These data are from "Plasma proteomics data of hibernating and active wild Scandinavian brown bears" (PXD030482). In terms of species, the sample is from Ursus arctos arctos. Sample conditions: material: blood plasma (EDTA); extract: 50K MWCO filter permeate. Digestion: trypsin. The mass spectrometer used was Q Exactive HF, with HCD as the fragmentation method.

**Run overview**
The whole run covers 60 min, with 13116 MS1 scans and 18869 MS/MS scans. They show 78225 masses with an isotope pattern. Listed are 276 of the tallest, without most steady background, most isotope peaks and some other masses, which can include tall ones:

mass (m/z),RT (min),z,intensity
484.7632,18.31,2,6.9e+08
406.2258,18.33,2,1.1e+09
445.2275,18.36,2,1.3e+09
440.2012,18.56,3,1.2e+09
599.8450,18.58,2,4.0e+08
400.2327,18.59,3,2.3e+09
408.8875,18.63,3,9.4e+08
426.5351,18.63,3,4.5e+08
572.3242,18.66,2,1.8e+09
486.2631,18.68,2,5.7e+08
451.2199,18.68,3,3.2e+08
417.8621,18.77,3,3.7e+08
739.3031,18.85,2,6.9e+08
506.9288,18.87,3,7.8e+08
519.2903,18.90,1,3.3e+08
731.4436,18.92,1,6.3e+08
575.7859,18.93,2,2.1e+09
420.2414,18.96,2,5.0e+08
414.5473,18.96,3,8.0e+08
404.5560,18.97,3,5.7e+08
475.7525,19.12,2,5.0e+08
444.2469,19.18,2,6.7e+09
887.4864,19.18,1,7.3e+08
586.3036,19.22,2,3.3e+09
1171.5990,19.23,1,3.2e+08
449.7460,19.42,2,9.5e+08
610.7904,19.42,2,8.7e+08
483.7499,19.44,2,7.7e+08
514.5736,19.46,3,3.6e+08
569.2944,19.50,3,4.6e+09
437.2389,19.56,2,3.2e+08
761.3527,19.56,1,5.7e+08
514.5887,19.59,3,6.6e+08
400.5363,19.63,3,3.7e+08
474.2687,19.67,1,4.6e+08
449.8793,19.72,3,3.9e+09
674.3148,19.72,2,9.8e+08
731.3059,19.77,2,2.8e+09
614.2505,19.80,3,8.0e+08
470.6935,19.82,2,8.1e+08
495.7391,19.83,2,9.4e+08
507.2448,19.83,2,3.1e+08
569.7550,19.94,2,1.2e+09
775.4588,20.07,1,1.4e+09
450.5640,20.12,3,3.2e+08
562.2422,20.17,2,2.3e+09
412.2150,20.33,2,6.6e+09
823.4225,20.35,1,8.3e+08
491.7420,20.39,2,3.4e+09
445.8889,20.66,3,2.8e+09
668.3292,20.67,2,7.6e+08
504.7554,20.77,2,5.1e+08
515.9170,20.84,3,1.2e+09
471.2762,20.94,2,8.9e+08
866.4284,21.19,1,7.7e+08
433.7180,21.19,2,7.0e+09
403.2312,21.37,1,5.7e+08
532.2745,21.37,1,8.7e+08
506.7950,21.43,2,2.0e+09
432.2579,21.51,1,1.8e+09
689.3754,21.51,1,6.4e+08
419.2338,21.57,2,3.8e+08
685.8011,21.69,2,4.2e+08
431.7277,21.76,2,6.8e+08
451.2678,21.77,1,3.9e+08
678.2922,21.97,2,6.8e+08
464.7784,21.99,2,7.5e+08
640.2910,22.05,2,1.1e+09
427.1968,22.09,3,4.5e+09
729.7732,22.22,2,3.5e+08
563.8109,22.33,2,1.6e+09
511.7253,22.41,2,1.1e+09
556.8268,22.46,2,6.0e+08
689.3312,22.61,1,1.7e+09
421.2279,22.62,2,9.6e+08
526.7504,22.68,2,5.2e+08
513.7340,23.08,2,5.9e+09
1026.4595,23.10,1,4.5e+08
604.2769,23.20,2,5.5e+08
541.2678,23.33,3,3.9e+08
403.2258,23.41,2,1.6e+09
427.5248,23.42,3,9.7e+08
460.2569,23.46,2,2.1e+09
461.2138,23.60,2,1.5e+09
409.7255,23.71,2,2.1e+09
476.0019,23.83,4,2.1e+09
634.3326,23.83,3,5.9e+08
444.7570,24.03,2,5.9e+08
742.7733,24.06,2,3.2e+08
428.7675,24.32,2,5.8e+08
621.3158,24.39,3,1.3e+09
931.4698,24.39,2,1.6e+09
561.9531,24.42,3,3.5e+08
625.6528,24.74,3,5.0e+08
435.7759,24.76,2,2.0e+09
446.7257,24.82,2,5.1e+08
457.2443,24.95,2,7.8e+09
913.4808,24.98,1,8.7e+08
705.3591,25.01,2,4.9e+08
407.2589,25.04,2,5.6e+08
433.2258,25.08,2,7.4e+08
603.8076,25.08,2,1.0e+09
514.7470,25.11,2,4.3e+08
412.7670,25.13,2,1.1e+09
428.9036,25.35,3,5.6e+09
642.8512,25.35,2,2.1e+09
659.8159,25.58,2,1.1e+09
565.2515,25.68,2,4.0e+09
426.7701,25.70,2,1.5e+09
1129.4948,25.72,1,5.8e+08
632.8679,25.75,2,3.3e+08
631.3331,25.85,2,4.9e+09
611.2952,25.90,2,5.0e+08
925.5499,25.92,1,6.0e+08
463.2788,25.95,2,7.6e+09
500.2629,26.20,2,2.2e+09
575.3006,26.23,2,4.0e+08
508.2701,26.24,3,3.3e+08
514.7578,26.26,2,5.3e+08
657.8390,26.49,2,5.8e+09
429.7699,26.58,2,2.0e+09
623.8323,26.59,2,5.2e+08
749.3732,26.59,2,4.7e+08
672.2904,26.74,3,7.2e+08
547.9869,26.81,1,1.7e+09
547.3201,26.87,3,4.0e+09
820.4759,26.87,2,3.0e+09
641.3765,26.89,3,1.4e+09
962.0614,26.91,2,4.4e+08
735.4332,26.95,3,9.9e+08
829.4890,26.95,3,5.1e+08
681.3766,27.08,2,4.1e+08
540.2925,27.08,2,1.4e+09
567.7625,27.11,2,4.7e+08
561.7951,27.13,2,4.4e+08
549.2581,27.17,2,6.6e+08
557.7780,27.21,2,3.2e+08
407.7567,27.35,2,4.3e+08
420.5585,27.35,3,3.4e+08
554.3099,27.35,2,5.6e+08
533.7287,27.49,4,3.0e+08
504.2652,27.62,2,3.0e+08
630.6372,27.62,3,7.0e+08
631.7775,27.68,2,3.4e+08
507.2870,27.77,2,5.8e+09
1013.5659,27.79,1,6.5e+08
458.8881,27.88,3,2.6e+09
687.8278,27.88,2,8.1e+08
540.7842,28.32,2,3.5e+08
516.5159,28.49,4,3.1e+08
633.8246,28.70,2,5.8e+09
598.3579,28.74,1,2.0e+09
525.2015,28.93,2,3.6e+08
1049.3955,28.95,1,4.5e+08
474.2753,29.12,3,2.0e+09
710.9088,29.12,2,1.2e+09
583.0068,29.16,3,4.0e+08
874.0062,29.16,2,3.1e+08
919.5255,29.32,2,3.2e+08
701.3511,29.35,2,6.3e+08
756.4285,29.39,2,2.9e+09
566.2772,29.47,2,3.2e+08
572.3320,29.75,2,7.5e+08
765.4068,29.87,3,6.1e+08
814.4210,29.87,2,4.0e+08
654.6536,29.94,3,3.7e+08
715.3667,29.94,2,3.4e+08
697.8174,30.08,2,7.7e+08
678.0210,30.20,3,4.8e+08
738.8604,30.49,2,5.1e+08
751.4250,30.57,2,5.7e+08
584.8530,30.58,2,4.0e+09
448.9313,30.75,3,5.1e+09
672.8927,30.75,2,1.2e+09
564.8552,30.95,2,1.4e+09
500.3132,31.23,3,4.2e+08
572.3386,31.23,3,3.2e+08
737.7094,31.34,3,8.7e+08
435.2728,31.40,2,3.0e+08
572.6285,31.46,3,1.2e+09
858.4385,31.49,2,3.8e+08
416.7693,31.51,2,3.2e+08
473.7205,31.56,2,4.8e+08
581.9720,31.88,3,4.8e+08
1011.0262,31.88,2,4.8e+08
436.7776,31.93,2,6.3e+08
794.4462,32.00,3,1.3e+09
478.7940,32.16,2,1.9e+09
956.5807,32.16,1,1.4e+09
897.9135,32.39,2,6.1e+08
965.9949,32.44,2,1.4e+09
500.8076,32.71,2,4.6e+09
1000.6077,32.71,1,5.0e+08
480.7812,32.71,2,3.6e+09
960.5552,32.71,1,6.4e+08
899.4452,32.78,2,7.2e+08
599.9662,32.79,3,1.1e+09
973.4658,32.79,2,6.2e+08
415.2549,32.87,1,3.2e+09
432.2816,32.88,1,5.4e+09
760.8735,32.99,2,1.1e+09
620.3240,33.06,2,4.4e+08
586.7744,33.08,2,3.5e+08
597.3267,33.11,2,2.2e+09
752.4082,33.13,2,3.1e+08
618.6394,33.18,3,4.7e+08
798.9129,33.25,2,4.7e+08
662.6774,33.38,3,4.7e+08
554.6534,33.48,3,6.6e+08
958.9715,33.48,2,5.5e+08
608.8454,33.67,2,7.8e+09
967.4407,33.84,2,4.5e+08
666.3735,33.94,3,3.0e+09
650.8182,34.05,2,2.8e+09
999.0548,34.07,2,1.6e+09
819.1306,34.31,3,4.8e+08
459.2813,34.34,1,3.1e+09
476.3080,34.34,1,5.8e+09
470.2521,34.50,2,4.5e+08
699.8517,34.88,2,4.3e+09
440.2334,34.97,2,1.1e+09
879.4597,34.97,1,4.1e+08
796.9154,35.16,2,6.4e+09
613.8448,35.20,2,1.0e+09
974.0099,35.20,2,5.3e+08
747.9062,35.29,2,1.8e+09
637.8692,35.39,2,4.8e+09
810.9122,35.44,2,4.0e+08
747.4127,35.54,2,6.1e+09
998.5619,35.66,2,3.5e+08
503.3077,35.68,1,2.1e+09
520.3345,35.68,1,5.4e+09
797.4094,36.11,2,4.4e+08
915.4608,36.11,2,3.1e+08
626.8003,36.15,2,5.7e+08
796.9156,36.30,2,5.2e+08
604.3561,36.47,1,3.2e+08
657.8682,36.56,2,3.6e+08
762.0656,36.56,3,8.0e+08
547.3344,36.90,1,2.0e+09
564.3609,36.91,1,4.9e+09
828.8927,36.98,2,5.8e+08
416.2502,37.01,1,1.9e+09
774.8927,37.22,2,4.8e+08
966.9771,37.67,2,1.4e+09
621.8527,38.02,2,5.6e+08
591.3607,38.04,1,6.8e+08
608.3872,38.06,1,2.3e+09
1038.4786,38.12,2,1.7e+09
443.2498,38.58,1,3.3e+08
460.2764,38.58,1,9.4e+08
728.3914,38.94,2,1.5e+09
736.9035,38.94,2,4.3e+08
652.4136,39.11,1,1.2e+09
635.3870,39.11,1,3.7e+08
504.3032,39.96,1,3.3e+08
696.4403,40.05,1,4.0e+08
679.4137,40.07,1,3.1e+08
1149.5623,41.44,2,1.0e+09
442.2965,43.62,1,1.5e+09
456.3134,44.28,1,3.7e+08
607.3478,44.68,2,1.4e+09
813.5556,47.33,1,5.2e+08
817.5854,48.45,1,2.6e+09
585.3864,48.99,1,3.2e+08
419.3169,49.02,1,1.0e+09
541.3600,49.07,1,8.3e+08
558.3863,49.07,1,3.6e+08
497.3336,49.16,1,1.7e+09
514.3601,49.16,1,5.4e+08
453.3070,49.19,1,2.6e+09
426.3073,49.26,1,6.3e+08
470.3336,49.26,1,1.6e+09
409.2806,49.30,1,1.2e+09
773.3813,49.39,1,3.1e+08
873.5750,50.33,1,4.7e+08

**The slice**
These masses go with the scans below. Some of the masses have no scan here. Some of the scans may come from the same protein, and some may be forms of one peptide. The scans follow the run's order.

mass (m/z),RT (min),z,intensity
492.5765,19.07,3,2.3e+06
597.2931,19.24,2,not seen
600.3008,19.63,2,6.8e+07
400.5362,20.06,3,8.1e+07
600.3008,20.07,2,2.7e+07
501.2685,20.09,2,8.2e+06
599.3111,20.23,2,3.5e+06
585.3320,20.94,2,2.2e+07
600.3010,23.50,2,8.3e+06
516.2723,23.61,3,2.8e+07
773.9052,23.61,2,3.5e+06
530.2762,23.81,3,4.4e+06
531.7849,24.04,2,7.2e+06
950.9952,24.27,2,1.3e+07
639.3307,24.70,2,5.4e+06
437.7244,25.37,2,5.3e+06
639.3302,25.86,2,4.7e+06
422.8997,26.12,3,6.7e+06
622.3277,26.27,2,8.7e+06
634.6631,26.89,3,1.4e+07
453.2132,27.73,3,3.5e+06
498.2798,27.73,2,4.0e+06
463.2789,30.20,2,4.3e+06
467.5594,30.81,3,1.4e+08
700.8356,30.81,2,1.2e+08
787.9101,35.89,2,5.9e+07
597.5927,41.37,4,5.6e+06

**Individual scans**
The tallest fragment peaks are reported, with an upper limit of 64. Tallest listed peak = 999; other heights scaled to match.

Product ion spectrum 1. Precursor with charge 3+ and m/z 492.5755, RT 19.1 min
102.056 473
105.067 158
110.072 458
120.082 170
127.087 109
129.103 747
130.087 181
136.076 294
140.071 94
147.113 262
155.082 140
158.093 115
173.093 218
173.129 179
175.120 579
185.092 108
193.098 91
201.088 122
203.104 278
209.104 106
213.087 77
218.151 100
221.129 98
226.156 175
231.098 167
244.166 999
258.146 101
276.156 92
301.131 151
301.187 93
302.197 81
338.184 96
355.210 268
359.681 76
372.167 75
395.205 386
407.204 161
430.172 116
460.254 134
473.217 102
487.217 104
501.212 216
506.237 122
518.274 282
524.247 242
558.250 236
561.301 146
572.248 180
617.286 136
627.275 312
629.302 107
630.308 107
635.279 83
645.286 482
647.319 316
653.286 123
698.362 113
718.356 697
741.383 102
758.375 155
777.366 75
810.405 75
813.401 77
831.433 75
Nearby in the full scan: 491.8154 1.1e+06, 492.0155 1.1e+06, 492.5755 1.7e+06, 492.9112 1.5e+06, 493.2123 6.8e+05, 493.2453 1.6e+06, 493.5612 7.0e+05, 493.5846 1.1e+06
Candidate sequences: {"KEDGGASLAEYHAK": 0.99}
Peak identities:
147.113: y1
218.151: y2
355.210: y3
518.274: y4
647.319: y5
718.356: y6
359.681: y6^2
831.433: y7
258.146: b2
487.217: b5
558.250: b6
645.286: b7
758.375: b8
129.103: y1-H2O
130.087: y1-NH3
338.184: y3-NH3
629.302: y5-H2O
627.275: b7-H2O
372.167: YHA internal
430.172: EYH internal
501.212: AEYH internal
102.056: Imm-E
110.072: Imm-H
136.076: Imm-Y

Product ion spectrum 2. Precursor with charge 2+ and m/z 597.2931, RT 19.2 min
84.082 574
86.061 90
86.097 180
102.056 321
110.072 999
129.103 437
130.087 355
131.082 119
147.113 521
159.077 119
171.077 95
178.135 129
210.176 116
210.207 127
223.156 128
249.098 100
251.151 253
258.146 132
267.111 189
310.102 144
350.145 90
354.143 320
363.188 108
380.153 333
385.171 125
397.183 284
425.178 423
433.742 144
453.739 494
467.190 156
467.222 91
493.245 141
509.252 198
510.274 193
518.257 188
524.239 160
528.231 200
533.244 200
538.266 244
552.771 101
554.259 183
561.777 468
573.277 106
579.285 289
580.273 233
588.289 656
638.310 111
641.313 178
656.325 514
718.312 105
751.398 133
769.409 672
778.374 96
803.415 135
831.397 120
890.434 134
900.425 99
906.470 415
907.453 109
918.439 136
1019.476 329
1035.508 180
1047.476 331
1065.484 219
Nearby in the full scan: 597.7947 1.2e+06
Candidate sequences: unassigned

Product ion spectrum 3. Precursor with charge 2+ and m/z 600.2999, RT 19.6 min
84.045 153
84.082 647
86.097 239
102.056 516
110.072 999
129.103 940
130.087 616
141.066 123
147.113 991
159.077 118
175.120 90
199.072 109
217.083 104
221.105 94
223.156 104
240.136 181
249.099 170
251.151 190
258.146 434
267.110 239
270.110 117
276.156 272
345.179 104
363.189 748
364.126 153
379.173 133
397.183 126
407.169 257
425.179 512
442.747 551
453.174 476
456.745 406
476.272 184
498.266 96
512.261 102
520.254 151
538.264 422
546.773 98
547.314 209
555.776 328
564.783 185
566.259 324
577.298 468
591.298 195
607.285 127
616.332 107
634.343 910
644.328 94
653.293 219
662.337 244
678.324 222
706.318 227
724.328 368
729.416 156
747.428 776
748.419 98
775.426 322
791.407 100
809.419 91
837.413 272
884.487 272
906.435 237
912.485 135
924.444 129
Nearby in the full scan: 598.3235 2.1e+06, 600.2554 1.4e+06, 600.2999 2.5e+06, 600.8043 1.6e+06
Candidate sequences: {"ASEHLS(+27.99)ALSEK": 0.80}
Peak identities:
147.113: y1
276.156: y2
363.189: y3
476.272: y4
547.314: y5
662.337: y6
775.426: y7
912.485: y8
456.745: y8^2
564.783: y10^2
159.077: b2
425.179: b4
538.264: b5
653.293: b6
724.328: b7
837.413: b8
924.444: b9
129.103: y1-H2O
130.087: y1-NH3
258.146: y2-H2O
345.179: y3-H2O
644.328: y6-H2O
512.261: y9-H2O^2
555.776: y10-H2O^2
141.066: b2-H2O
270.110: b3-H2O
407.169: b4-H2O
520.254: b5-H2O
706.318: b7-H2O
906.435: b9-H2O
397.183: a4
809.419: a8
591.298: precursor-H2O^2
199.072: SE-H2O internal
217.083: SE internal
223.156: HL-CO internal
249.099: EH-H2O internal
251.151: HL internal
267.110: EH internal
84.045: Imm-E-H2O
84.082: Imm-K-NH3
86.097: Imm-L/I
102.056: Imm-E
110.072: Imm-H

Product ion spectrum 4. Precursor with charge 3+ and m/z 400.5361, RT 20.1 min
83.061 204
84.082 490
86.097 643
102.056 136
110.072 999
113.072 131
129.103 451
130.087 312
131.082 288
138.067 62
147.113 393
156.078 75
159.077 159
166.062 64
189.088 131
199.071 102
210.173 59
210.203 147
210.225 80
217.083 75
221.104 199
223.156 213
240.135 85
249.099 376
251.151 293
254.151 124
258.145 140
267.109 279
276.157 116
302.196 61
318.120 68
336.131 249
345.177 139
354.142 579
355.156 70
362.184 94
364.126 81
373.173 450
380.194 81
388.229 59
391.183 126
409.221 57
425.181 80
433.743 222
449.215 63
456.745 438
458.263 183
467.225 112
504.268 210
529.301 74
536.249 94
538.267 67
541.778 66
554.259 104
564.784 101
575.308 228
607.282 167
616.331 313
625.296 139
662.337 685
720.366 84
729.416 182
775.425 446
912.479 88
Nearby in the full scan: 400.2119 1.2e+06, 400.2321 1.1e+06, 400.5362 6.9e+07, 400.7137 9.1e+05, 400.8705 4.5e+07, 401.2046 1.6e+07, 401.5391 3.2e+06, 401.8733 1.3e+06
Candidate sequences: {"ASEHLSALS(+27.99)EK": 0.90}
Peak identities:
147.113: y1
276.157: y2
391.183: y3
504.268: y4
575.308: y5
662.337: y6
775.425: y7
912.479: y8
456.745: y8^2
564.784: y10^2
159.077: b2
425.181: b4
538.267: b5
625.296: b6
129.103: y1-H2O
130.087: y1-NH3
258.145: y2-H2O
373.173: y3-H2O
607.282: b6-H2O
131.082: a2
189.088: SE-CO internal
199.071: SE-H2O internal
217.083: SE internal
223.156: HL-CO internal
249.099: EH-H2O internal
251.151: HL internal
267.109: EH internal
336.131: SEH-H2O internal
354.142: SEH internal
362.184: EHL-H2O internal
380.194: EHL internal
409.221: HLSA internal
467.225: SEHL internal
84.082: Imm-K-NH3
86.097: Imm-L/I
102.056: Imm-E
110.072: Imm-H

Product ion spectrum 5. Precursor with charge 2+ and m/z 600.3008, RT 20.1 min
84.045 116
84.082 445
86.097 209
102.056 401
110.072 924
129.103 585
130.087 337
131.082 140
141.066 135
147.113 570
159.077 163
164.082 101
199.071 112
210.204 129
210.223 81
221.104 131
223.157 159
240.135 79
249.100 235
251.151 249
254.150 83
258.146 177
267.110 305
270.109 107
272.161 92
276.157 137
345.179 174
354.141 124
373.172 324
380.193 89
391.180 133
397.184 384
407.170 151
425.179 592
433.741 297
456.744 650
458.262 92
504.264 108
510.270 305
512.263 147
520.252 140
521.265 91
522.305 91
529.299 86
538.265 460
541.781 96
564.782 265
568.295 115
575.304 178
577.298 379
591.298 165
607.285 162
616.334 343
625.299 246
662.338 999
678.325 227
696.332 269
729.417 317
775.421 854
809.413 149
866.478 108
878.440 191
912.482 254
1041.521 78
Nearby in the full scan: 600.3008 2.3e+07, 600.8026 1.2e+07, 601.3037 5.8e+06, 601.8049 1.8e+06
The same neutral mass as scan 4, in a different charge state and at about the same time. Recurring here: scan 4's y3, y4, y5, y6, y7, y8, y8^2 and y10^2.
Candidate sequences: {"ASEHLSALS(+27.99)EK": 0.90}
Peak identities:
147.113: y1
276.157: y2
391.180: y3
504.264: y4
575.304: y5
662.338: y6
775.421: y7
912.482: y8
456.744: y8^2
1041.521: y9
521.265: y9^2
564.782: y10^2
159.077: b2
425.179: b4
538.265: b5
625.299: b6
696.332: b7
809.413: b8
129.103: y1-H2O
130.087: y1-NH3
258.146: y2-H2O
373.172: y3-H2O
512.263: y9-H2O^2
141.066: b2-H2O
270.109: b3-H2O
407.170: b4-H2O
520.252: b5-H2O
607.285: b6-H2O
678.325: b7-H2O
131.082: a2
397.184: a4
510.270: a5
591.298: precursor-H2O^2
223.157: HL-CO internal
249.100: EH-H2O internal
251.151: HL internal
254.150: LSA-H2O internal
267.110: EH internal
272.161: LSA internal
354.141: SEH internal
380.193: EHL internal
84.045: Imm-E-H2O
84.082: Imm-K-NH3
86.097: Imm-L/I
102.056: Imm-E
110.072: Imm-H

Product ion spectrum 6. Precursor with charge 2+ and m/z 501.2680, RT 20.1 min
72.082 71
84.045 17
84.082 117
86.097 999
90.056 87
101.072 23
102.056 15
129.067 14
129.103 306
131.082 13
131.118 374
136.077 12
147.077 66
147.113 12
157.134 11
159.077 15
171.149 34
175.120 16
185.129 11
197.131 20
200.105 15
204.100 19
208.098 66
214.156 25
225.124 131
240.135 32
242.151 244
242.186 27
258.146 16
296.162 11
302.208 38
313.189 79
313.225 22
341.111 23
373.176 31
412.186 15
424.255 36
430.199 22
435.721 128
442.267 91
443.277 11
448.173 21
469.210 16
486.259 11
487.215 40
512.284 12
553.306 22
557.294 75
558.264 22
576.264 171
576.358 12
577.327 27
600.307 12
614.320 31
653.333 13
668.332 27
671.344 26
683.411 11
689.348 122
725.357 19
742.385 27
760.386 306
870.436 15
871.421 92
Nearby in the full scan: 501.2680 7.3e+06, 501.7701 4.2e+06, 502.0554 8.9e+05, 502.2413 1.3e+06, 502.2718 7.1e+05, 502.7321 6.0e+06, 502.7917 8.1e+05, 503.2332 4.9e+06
Candidate sequences: {"LQALKEDGGA": 0.99}
Peak identities:
90.056: y1
147.077: y2
204.100: y3
448.173: y5
576.264: y6
689.348: y7
760.386: y8
242.151: b2
313.189: b3
683.411: b6
129.067: y2-H2O
671.344: y7-H2O
742.385: y8-H2O
870.436: y9-H2O
871.421: y9-NH3
435.721: y9-H2O^2
225.124: b2-NH3
296.162: b3-NH3
214.156: a2
157.134: AL-CO internal
185.129: AL internal
200.105: QA internal
240.135: KE-H2O internal
242.186: LK internal
258.146: KE internal
313.225: ALK internal
373.176: KED internal
442.267: ALKE internal
486.259: LKED internal
84.045: Imm-E-H2O
84.082: Imm-K-NH3
86.097: Imm-L/I
101.072: Imm-Q
102.056: Imm-E

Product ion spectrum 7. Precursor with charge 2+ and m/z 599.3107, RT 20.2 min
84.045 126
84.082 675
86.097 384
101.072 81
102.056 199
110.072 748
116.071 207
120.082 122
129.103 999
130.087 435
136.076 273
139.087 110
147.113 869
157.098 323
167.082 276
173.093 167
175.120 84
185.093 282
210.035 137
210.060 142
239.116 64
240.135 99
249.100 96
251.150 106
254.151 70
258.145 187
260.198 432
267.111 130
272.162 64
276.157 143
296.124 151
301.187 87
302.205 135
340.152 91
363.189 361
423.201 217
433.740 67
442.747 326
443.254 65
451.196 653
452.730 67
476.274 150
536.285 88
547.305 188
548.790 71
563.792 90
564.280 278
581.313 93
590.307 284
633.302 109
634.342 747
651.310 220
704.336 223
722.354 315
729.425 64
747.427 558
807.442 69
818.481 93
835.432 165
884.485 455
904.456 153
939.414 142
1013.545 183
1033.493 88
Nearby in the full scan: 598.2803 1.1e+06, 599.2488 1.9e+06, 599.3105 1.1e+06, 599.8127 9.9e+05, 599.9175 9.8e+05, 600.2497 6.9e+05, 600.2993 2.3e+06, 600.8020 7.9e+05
Candidate sequences: {"(+26.02)-ASEHLSALSEK": 0.70}
Peak identities:
147.113: y1
276.157: y2
363.189: y3
476.274: y4
547.305: y5
634.342: y6
747.427: y7
884.485: y8
442.747: y8^2
185.093: b2
451.196: b4
564.280: b5
651.310: b6
722.354: b7
835.432: b8
129.103: y1-H2O
130.087: y1-NH3
258.145: y2-H2O
729.425: y7-H2O
433.740: y8-H2O^2
167.082: b2-H2O
296.124: b3-H2O
633.302: b6-H2O
704.336: b7-H2O
904.456: b9-H2O
452.730: b9-H2O^2
1033.493: b10-H2O
157.098: a2
423.201: a4
536.285: a5
807.442: a8
590.307: precursor-H2O^2
239.116: EH-CO internal
249.100: EH-H2O internal
251.150: HL internal
254.151: LSA-H2O internal
267.111: EH internal
272.162: LSA internal
84.045: Imm-E-H2O
84.082: Imm-K-NH3
86.097: Imm-L/I
102.056: Imm-E
110.072: Imm-H

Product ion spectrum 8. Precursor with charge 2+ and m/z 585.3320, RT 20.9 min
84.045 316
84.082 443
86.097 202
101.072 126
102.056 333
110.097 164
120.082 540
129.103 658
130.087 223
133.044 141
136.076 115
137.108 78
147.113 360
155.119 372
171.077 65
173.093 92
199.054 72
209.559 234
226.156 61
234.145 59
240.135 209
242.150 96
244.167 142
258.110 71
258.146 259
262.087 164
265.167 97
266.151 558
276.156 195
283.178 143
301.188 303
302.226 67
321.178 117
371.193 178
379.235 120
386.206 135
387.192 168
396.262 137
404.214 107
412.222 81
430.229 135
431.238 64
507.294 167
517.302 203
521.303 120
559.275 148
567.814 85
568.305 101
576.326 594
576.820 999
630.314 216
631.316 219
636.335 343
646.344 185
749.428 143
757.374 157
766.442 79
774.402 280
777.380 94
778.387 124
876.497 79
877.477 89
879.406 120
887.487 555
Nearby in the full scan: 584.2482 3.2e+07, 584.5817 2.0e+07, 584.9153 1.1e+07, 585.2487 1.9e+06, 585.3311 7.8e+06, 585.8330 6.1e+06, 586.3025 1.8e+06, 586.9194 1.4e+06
Candidate sequences: {"(+26.02)-QKLQELQEK": 0.75}
Peak identities:
147.113: y1
276.156: y2
404.214: y3
517.302: y4
646.344: y5
774.402: y6
887.487: y7
283.178: b2
396.262: b3
766.442: b6
129.103: y1-H2O
130.087: y1-NH3
258.146: y2-H2O
386.206: y3-H2O
387.192: y3-NH3
757.374: y6-NH3
265.167: b2-H2O
266.151: b2-NH3
379.235: b3-NH3
507.294: b4-NH3
636.335: b5-NH3
749.428: b6-NH3
876.497: b7-H2O
877.477: b7-NH3
576.326: precursor-H2O^2
576.820: precursor-NH3^2
242.150: LQ internal
258.110: QE internal
371.193: LQE internal
84.045: Imm-E-H2O
84.082: Imm-K-NH3
86.097: Imm-L/I
101.072: Imm-Q
102.056: Imm-E

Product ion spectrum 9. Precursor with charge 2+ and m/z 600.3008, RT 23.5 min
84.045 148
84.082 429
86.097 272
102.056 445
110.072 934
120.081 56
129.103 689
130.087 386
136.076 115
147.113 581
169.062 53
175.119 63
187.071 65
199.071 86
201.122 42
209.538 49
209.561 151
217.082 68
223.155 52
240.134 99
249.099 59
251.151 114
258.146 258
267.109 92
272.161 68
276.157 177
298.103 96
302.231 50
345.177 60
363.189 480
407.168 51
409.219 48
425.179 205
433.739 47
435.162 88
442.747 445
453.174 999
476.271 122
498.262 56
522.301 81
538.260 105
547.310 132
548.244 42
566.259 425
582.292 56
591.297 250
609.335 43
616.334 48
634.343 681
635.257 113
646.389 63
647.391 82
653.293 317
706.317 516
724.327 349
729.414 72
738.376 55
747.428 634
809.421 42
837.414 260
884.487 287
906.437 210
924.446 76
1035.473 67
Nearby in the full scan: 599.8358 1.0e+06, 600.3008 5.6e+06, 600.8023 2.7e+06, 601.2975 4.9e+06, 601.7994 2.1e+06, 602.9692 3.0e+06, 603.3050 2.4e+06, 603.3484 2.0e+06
Candidate sequences: {"(+27.99)-ASEHLSALSEK": 0.60, "AS(+27.99)EHLSALSEK": 0.30}
Peak identities for the first candidate:
147.113: y1
276.157: y2
363.189: y3
476.271: y4
547.310: y5
634.343: y6
747.428: y7
884.487: y8
442.747: y8^2
187.071: b2
453.174: b4
566.259: b5
653.293: b6
724.327: b7
837.414: b8
924.446: b9
129.103: y1-H2O
130.087: y1-NH3
258.146: y2-H2O
345.177: y3-H2O
616.334: y6-H2O
729.414: y7-H2O
433.739: y8-H2O^2
498.262: y9-H2O^2
169.062: b2-H2O
298.103: b3-H2O
435.162: b4-H2O
548.244: b5-H2O
706.317: b7-H2O
906.437: b9-H2O
1035.473: b10-H2O
425.179: a4
538.260: a5
809.421: a8
591.297: precursor-H2O^2
199.071: SE-H2O internal
201.122: LS internal
217.082: SE internal
223.155: HL-CO internal
249.099: EH-H2O internal
251.151: HL internal
267.109: EH internal
272.161: LSA internal
409.219: HLSA internal
84.045: Imm-E-H2O
84.082: Imm-K-NH3
86.097: Imm-L/I
102.056: Imm-E
110.072: Imm-H

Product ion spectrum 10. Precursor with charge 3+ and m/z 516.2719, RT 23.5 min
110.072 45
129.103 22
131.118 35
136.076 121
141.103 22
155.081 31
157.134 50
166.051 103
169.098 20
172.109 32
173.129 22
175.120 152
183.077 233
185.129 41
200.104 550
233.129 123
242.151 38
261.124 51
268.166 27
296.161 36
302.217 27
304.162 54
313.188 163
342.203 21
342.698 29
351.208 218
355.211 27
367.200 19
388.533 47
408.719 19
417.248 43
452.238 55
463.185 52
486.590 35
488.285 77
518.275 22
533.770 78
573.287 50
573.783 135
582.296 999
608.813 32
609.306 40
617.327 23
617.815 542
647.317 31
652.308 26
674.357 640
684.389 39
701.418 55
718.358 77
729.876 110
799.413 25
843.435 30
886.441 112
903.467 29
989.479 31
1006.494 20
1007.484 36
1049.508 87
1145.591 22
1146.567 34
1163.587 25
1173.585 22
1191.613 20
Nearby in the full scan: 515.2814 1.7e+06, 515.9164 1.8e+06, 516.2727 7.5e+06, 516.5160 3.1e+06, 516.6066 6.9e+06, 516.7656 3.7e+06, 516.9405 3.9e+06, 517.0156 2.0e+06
Candidate sequences: {"AQLAPYSDQLRER": 0.99}
Peak identities:
175.120: y1
304.162: y2
351.208: y5^2
408.719: y6^2
903.467: y7
452.238: y7^2
533.770: y8^2
1163.587: y9
582.296: y9^2
617.815: y10^2
674.357: y11^2
200.104: b2
313.188: b3
342.203: y5-H2O^2
342.698: y5-NH3^2
799.413: y6-NH3
886.441: y7-NH3
1049.508: y8-NH3
1146.567: y9-NH3
573.287: y9-H2O^2
573.783: y9-NH3^2
608.813: y10-H2O^2
609.306: y10-NH3^2
729.876: y12-NH3^2
183.077: b2-NH3
296.161: b3-NH3
367.200: b4-NH3
172.109: a2
141.103: AP-CO internal
157.134: LA-CO internal
169.098: AP internal
185.129: LA internal
233.129: PY-CO internal
242.151: QL internal
261.124: PY internal
463.185: PYSD internal
136.076: Imm-Y
Apparently also in the isolation window: IGSHAGEYGGEALER/3 at m/z 515.92, with y3 417.248, y4 488.285, y5 617.327, b7 652.308

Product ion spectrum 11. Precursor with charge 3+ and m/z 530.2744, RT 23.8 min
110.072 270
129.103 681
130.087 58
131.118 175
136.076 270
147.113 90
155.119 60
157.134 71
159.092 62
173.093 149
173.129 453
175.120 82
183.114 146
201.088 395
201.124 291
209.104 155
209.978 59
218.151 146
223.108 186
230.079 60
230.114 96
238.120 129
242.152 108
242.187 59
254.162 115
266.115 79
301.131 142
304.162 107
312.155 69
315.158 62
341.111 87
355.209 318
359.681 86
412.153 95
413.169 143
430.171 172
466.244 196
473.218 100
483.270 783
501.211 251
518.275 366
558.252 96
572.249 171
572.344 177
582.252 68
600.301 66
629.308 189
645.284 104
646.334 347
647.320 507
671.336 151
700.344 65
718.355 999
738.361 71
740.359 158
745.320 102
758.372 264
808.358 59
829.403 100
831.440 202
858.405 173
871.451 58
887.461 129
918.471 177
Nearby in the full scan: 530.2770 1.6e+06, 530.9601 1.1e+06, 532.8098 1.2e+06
Against scan 1, the neutral mass is about 113.10 Da heavier. The peaks in common include that scan's y1, y2, y3, y4, y5, y6, y6^2 and y7. Shifted by that mass: scan 1's b5 to 600.301 (b6 here), b6 to 671.336 (b7 here), b7 to 758.372 (b8 here).
Candidate sequences: {"LKEDGGASLAEYHAK": 0.99}
Peak identities:
147.113: y1
218.151: y2
355.209: y3
518.275: y4
647.320: y5
718.355: y6
359.681: y6^2
831.440: y7
918.471: y8
738.361: y14^2
242.187: b2
600.301: b6
671.336: b7
758.372: b8
871.451: b9
129.103: y1-H2O
130.087: y1-NH3
201.124: y2-NH3
629.308: y5-H2O
315.158: y5-H2O^2
700.344: y6-H2O
740.359: b8-H2O
173.093: AE-CO internal
201.088: AE internal
209.104: HA internal
230.079: DGG internal
301.131: YH internal
430.171: EYH internal
501.211: AEYH internal
110.072: Imm-H
136.076: Imm-Y

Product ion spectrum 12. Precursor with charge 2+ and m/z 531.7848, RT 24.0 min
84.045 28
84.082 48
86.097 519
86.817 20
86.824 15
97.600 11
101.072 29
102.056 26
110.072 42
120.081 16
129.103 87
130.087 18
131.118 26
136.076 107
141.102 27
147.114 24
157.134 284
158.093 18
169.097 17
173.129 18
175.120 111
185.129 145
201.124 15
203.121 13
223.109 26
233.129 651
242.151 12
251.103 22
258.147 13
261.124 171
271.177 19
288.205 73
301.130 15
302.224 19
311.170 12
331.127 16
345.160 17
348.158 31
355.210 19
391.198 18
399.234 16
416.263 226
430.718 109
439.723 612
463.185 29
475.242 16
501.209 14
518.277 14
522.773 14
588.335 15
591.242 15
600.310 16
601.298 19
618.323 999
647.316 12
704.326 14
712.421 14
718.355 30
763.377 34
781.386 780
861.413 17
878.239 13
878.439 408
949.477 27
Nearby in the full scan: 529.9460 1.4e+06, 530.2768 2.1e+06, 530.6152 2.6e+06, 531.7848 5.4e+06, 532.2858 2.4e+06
Candidate sequences: {"LAPYSDQLR": 0.99}
Peak identities:
175.120: y1
288.205: y2
416.263: y3
618.323: y5
781.386: y6
391.198: y6^2
878.439: y7
439.723: y7^2
949.477: y8
475.242: y8^2
185.129: b2
158.093: y1-NH3
271.177: y2-NH3
399.234: y3-NH3
600.310: y5-H2O
601.298: y5-NH3
763.377: y6-H2O
861.413: y7-NH3
430.718: y7-H2O^2
157.134: a2
141.102: AP-CO internal
169.097: AP internal
223.109: YS-CO internal
233.129: PY-CO internal
242.151: QL internal
251.103: YS internal
261.124: PY internal
331.127: SDQ internal
348.158: PYS internal
463.185: PYSD internal
591.242: PYSDQ internal
704.326: PYSDQL internal
84.045: Imm-Q-NH3
86.097: Imm-L/I
101.072: Imm-Q
136.076: Imm-Y

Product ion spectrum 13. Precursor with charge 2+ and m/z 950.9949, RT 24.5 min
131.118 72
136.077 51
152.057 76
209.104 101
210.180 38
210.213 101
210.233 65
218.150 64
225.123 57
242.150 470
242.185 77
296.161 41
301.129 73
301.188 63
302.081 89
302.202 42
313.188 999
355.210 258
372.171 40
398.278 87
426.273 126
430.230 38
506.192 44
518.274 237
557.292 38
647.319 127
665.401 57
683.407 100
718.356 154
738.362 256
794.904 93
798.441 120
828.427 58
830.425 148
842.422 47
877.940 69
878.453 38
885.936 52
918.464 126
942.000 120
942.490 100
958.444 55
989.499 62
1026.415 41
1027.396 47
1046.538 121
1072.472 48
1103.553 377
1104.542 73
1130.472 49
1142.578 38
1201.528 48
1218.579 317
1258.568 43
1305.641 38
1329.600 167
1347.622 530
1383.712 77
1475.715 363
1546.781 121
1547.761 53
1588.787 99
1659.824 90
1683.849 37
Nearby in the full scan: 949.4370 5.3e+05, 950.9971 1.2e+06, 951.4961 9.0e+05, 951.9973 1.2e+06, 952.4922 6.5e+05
Relative to scan 11, the neutral mass is about 312.17 Da heavier. Recurring here: that scan's y2, y3, y4, y5, y6, y8 and y14^2.
Candidate sequences: {"LQALKEDGGASLAEYHAK": 0.99}
Peak identities:
218.150: y2
355.210: y3
518.274: y4
647.319: y5
718.356: y6
918.464: y8
989.499: y9
1046.538: y10
1103.553: y11
1218.579: y12
1347.622: y13
1475.715: y14
738.362: y14^2
1588.787: y15
794.904: y15^2
1659.824: y16
830.425: y16^2
242.150: b2
313.188: b3
426.273: b4
683.407: b6
798.441: b7
1383.712: b14
1546.781: b15
1683.849: b16
842.422: b16^2
877.940: b17^2
1329.600: y13-H2O
885.936: y17-NH3^2
225.123: b2-NH3
296.161: b3-NH3
665.401: b6-H2O
398.278: a4
942.490: precursor-NH3^2
209.104: HA internal
242.185: LK internal
301.129: YH internal
136.077: Imm-Y

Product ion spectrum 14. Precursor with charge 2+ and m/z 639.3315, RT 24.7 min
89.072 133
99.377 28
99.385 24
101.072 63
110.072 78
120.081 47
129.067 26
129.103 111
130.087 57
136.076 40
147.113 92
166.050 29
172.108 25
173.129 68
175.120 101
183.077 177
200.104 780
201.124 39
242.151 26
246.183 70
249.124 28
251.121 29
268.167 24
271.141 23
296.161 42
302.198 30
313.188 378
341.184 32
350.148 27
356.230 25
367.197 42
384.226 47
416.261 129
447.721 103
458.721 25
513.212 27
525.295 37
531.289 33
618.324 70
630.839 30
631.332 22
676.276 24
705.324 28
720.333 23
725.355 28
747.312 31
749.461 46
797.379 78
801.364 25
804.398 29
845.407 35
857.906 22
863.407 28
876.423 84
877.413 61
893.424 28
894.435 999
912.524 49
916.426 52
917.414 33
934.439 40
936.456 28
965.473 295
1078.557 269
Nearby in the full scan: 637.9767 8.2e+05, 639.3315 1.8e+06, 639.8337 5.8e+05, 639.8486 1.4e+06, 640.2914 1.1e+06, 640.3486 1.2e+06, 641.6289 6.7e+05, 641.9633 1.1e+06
Candidate sequences: {"AQLAP(+15.99)YSDQLR": 0.40}
Peak identities:
175.120: y1
416.261: y3
531.289: y4
618.324: y5
894.435: y7
447.721: y7^2
965.473: y8
1078.557: y9
200.104: b2
313.188: b3
384.226: b4
876.423: y7-H2O
877.413: y7-NH3
183.077: b2-NH3
296.161: b3-NH3
367.197: b4-NH3
172.108: a2
356.230: a4
242.151: QL internal
101.072: Imm-Q
136.076: Imm-Y

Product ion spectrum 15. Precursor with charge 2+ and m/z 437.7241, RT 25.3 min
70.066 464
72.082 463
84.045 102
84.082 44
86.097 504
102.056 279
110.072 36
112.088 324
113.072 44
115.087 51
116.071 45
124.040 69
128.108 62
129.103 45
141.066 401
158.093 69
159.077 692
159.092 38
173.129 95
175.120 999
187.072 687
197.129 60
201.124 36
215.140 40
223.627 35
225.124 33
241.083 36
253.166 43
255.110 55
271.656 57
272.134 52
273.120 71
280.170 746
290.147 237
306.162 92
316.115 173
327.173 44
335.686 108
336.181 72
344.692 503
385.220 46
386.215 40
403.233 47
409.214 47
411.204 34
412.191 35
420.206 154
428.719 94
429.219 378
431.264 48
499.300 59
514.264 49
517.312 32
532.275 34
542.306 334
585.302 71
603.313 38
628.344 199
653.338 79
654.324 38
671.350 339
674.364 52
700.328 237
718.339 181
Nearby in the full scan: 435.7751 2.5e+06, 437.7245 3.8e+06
Candidate sequences: {"GEELRDR": 0.95}
Peak identities:
175.120: y1
290.147: y2
280.170: y4^2
344.692: y5^2
409.214: y6^2
187.072: b2
316.115: b3
585.302: b5
700.328: b6
158.093: y1-NH3
272.134: y2-H2O
273.120: y2-NH3
429.219: y3-NH3
542.306: y4-NH3
271.656: y4-NH3^2
671.350: y5-NH3
335.686: y5-H2O^2
336.181: y5-NH3^2
159.077: a2
428.719: precursor-H2O^2
385.220: LRD internal
514.264: ELRD internal
84.045: Imm-E-H2O
86.097: Imm-L/I
102.056: Imm-E
112.088: Imm-R-NH3

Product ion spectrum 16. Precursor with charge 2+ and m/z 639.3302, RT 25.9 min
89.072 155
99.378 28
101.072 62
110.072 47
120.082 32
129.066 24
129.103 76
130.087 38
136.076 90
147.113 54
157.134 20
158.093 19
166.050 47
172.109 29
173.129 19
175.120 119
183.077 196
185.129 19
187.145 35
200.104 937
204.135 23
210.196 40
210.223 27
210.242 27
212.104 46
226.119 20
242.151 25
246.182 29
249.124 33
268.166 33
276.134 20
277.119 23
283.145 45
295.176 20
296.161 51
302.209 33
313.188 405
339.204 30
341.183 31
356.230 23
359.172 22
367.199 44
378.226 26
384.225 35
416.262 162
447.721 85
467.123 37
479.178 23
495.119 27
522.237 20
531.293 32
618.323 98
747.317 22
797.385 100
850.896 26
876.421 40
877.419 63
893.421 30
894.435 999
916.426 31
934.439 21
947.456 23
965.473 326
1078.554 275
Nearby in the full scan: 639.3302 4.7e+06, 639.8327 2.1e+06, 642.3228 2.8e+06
Candidate sequences: {"AQLAP(+15.99)YSDQLR": 0.40}
Peak identities:
175.120: y1
416.262: y3
531.293: y4
618.323: y5
894.435: y7
447.721: y7^2
965.473: y8
1078.554: y9
200.104: b2
313.188: b3
384.225: b4
158.093: y1-NH3
876.421: y7-H2O
947.456: y8-H2O
183.077: b2-NH3
295.176: b3-H2O
296.161: b3-NH3
367.199: b4-NH3
172.109: a2
356.230: a4
157.134: LA-CO internal
185.129: LA internal
242.151: QL internal
249.124: P(+15.99)Y-CO internal
277.119: P(+15.99)Y internal
479.178: P(+15.99)YSD internal
101.072: Imm-Q
136.076: Imm-Y

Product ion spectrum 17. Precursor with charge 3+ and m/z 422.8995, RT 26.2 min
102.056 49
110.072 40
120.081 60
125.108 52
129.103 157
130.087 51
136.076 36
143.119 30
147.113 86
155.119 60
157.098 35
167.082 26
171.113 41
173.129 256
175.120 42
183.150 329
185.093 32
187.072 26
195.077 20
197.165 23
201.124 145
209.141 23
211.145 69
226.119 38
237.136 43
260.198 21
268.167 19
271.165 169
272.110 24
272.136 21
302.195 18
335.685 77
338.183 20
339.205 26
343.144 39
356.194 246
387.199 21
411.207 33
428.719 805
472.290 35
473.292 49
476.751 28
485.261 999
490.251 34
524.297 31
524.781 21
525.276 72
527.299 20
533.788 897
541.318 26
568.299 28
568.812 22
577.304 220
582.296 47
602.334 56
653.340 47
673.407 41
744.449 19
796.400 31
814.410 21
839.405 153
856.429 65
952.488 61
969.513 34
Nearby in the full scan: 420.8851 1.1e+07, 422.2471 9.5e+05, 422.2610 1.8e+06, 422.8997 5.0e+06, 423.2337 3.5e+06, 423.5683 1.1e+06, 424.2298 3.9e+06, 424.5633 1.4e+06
Candidate sequences: {"LSPLGEELRD(-18.01)R": 0.90}
Peak identities:
175.120: y1
272.136: y2
541.318: y4
271.165: y4^2
335.685: y5^2
856.429: y7
428.719: y7^2
969.513: y8
485.261: y8^2
533.788: y9^2
356.194: y9^3
577.304: y10^2
201.124: b2
411.207: y3-NH3
524.297: y4-NH3
653.340: y5-NH3
839.405: y7-NH3
952.488: y8-NH3
476.751: y8-NH3^2
524.781: y9-H2O^2
525.276: y9-NH3^2
568.299: y10-H2O^2
173.129: a2
143.119: LG-CO internal
157.098: SP-CO internal
167.082: SP-H2O internal
171.113: LG internal
183.150: PL-CO internal
185.093: SP internal
187.072: GE internal
211.145: PL internal
268.167: PLG internal
102.056: Imm-E

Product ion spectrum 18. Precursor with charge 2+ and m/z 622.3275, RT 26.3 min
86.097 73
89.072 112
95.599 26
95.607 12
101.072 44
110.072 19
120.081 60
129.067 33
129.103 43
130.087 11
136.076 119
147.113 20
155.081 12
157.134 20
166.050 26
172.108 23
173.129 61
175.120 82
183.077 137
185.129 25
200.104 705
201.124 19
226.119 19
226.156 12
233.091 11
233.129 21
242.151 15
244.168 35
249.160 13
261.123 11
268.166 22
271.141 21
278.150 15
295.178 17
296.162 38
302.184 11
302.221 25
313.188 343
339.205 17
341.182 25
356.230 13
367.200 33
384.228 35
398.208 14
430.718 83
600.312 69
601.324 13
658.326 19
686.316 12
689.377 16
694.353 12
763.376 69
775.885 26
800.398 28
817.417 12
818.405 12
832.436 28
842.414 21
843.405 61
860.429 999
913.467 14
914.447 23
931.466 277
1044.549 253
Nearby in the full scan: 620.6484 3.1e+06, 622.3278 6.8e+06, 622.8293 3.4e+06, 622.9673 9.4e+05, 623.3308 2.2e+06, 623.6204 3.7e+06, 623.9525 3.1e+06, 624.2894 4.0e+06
Candidate sequences: {"AQLAPYSD(-18.01)QLR": 0.45, "AQLAPYS(-18.01)DQLR": 0.40}
Peak identities for the first candidate:
175.120: y1
600.312: y5
763.376: y6
860.429: y7
430.718: y7^2
931.466: y8
1044.549: y9
200.104: b2
313.188: b3
384.228: b4
842.414: y7-H2O
843.405: y7-NH3
914.447: y8-NH3
183.077: b2-NH3
295.178: b3-H2O
296.162: b3-NH3
367.200: b4-NH3
172.108: a2
356.230: a4
157.134: LA-CO internal
185.129: LA internal
233.129: PY-CO internal
242.151: QL internal
261.123: PY internal
686.316: PYSD(-18.01)QL internal
86.097: Imm-L/I
101.072: Imm-Q
136.076: Imm-Y

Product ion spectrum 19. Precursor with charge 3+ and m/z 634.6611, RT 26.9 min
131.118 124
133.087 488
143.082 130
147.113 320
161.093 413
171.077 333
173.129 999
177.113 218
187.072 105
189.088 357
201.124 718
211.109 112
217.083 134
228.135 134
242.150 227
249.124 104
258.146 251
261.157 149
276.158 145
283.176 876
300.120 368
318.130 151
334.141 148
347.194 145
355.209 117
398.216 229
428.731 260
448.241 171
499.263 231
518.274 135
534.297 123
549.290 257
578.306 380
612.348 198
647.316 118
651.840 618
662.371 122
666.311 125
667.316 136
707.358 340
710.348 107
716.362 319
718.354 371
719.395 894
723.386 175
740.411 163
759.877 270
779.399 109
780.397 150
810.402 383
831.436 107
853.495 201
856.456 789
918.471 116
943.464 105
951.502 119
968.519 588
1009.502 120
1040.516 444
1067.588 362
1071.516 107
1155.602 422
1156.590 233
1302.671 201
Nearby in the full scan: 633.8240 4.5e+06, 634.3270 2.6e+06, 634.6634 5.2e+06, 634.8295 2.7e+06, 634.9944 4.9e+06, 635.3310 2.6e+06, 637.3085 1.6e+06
Candidate sequences: {"LQ(+0.98)ALKEDGGASLAEYHAK": 0.25, "LQALKEDGGASLAEYHAK with an M+1 precursor": 0.10}
Peak identities for the first candidate:
147.113: y1
355.209: y3
518.274: y4
647.316: y5
718.354: y6
831.436: y7
918.471: y8
856.456: b8
428.731: b8^2
201.124: y2-NH3

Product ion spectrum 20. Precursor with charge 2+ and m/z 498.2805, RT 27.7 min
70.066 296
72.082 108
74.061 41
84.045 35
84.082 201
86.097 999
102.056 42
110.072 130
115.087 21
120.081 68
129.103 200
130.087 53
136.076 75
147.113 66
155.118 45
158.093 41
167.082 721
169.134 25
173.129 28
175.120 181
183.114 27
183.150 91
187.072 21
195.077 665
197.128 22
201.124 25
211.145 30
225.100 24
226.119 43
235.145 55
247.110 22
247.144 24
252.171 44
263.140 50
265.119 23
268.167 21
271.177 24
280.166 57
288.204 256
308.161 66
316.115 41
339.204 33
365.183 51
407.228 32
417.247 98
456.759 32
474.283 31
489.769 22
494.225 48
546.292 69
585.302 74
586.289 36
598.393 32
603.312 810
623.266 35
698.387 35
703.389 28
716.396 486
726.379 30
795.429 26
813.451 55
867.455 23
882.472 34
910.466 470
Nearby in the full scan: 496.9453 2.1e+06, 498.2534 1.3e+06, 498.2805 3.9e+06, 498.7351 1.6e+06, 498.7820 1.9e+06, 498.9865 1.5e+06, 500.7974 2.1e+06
Candidate sequences: {"LS(-18.01)PLGEELR": 0.90}
Peak identities:
175.120: y1
288.204: y2
417.247: y3
546.292: y4
603.312: y5
716.396: y6
813.451: y7
407.228: y7^2
882.472: y8
183.114: b2
280.166: b3
158.093: y1-NH3
271.177: y2-NH3
585.302: y5-H2O
586.289: y5-NH3
698.387: y6-H2O
155.118: a2
252.171: a3
489.769: precursor-NH3^2
167.082: S(-18.01)P internal
183.150: PL-CO internal
187.072: GE internal
211.145: PL internal
268.167: PLG internal
316.115: GEE internal
70.066: Imm-P
84.045: Imm-E-H2O
86.097: Imm-L/I
102.056: Imm-E

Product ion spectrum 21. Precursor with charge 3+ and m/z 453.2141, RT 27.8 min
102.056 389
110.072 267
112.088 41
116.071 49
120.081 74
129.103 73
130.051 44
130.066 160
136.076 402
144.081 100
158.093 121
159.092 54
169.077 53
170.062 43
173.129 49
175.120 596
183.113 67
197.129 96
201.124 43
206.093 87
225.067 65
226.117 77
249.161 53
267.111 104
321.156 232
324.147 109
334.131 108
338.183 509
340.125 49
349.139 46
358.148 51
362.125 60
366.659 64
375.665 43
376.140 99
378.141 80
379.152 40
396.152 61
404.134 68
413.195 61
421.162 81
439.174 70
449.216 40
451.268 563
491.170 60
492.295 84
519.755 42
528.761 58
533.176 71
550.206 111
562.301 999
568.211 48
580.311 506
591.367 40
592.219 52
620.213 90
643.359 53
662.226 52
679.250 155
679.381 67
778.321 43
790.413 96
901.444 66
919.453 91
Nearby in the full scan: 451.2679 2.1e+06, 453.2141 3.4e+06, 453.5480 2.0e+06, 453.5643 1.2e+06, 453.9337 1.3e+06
Candidate sequences: {"N(-17.03)WHEEVELYR": 0.70}
Peak identities:
175.120: y1
338.183: y2
451.268: y3
580.311: y4
679.381: y5
421.162: b3
550.206: b4
679.250: b5
340.125: b5^2
778.321: b6
158.093: y1-NH3
321.156: y2-NH3
562.301: y4-H2O
790.413: y6-H2O
919.453: y7-H2O
528.761: y8-H2O^2
404.134: b3-NH3
533.176: b4-NH3
662.226: b5-NH3
267.111: HE internal
324.147: WH internal
378.141: HEE-H2O internal
396.152: HEE internal
102.056: Imm-E
110.072: Imm-H
112.088: Imm-R-NH3
136.076: Imm-Y
159.092: Imm-W

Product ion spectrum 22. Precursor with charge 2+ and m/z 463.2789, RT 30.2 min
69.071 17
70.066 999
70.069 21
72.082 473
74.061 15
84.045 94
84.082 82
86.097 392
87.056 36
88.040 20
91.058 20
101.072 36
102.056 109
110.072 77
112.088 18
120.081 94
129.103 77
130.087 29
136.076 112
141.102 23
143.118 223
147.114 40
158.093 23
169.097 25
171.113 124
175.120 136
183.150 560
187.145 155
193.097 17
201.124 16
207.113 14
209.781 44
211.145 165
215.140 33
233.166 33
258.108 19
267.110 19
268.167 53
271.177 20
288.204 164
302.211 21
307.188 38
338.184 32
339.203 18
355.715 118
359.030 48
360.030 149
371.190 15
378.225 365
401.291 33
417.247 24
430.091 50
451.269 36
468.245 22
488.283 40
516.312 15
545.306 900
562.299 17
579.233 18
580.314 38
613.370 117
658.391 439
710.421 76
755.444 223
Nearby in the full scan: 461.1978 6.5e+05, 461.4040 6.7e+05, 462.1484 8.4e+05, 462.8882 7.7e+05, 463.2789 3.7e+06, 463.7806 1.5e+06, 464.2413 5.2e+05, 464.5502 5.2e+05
Candidate sequences: {"VAPLGAELR": 0.99}
Peak identities:
175.120: y1
288.204: y2
417.247: y3
488.283: y4
545.306: y5
658.391: y6
755.444: y7
378.225: y7^2
171.113: b2
268.167: b3
158.093: y1-NH3
271.177: y2-NH3
143.118: a2
141.102: AP-CO internal
169.097: AP internal
183.150: PL-CO internal
211.145: PL internal
258.108: GAE internal
339.203: APLG internal
468.245: PLGAE internal
70.066: Imm-P
72.082: Imm-V
84.045: Imm-E-H2O
86.097: Imm-L/I
102.056: Imm-E
112.088: Imm-R-NH3

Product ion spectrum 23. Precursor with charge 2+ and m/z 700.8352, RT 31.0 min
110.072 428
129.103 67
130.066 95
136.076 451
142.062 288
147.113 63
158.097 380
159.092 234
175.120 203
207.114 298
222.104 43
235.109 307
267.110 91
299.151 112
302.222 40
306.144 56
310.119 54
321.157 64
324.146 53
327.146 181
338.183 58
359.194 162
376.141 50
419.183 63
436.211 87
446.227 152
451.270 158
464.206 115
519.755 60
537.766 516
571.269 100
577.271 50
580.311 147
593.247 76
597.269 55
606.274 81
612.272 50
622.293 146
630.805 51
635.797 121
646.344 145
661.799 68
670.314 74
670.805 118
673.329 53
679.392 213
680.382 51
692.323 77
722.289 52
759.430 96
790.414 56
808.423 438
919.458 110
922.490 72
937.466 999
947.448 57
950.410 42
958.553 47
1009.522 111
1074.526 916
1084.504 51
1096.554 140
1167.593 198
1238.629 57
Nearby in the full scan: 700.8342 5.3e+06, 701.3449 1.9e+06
Candidate sequences: {"(+26.02)-NWHEEVELYR": 0.85}
Peak identities:
175.120: y1
338.183: y2
451.270: y3
580.311: y4
808.423: y6
937.466: y7
1074.526: y8
537.766: y8^2
630.805: y9^2
327.146: b2
464.206: b3
593.247: b4
722.289: b5
950.410: b7
321.157: y2-NH3
790.414: y6-H2O
919.458: y7-H2O
622.293: y9-NH3^2
310.119: b2-NH3
299.151: a2
436.211: a3
692.323: precursor-NH3^2
267.110: HE internal
324.146: WH internal
110.072: Imm-H
136.076: Imm-Y
159.092: Imm-W

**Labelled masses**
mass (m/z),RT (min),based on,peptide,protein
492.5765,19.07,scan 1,KEDGGASLAEYHAK,APOA1
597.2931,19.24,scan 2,no label,-
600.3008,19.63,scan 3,ASEHLS(+27.99)ALSEK (uncertain),"APOA1, if the peptide is right"
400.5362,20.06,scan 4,ASEHLSALS(+27.99)EK,APOA1
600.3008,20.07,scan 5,ASEHLSALS(+27.99)EK,APOA1
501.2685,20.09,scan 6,LQALKEDGGA,APOA1
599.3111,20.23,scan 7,(+26.02)-ASEHLSALSEK (uncertain),"APOA1, if the peptide is right"
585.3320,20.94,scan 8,(+26.02)-QKLQELQEK (uncertain),"APOA1, if the peptide is right"
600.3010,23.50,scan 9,(+27.99)-ASEHLSALSEK (site uncertain),APOA1
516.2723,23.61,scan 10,AQLAPYSDQLRER,APOA1
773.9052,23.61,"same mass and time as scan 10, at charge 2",AQLAPYSDQLRER,APOA1
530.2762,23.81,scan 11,LKEDGGASLAEYHAK,APOA1
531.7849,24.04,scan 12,LAPYSDQLR,APOA1
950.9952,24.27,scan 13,LQALKEDGGASLAEYHAK,APOA1
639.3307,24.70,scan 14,AQLAP(+15.99)YSDQLR (only a guess),"APOA1, if the peptide is right"
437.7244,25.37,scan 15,GEELRDR,APOA1
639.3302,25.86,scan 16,AQLAP(+15.99)YSDQLR (only a guess),"APOA1, if the peptide is right"
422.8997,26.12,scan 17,LSPLGEELRD(-18.01)R,APOA1
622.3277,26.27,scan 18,AQLAPYSD(-18.01)QLR (site uncertain),APOA1
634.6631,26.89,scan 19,LQ(+0.98)ALKEDGGASLAEYHAK (only a guess),"APOA1, if the peptide is right"
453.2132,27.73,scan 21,N(-17.03)WHEEVELYR (uncertain),"APOA1, if the peptide is right"
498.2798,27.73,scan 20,LS(-18.01)PLGEELR,APOA1
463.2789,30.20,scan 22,VAPLGAELR,APOA1
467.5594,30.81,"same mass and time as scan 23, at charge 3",(+26.02)-NWHEEVELYR,APOA1
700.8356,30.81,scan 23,(+26.02)-NWHEEVELYR,APOA1
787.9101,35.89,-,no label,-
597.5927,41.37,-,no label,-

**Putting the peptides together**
- Scans 1, 4, 5, 6, 9, 10, 11, 12, 13, 15, 17, 18, 20, 22 and 23: 13 peptides of Apolipoprotein A-I (APOA1, A0A452S0P0, Ursus americanus). These scans cover residues 130-139, 142-150, 164-174, 184-196 and 201-229 of its 266 residues. Scans 3, 7, 8, 14, 16, 19 and 21 may belong here too.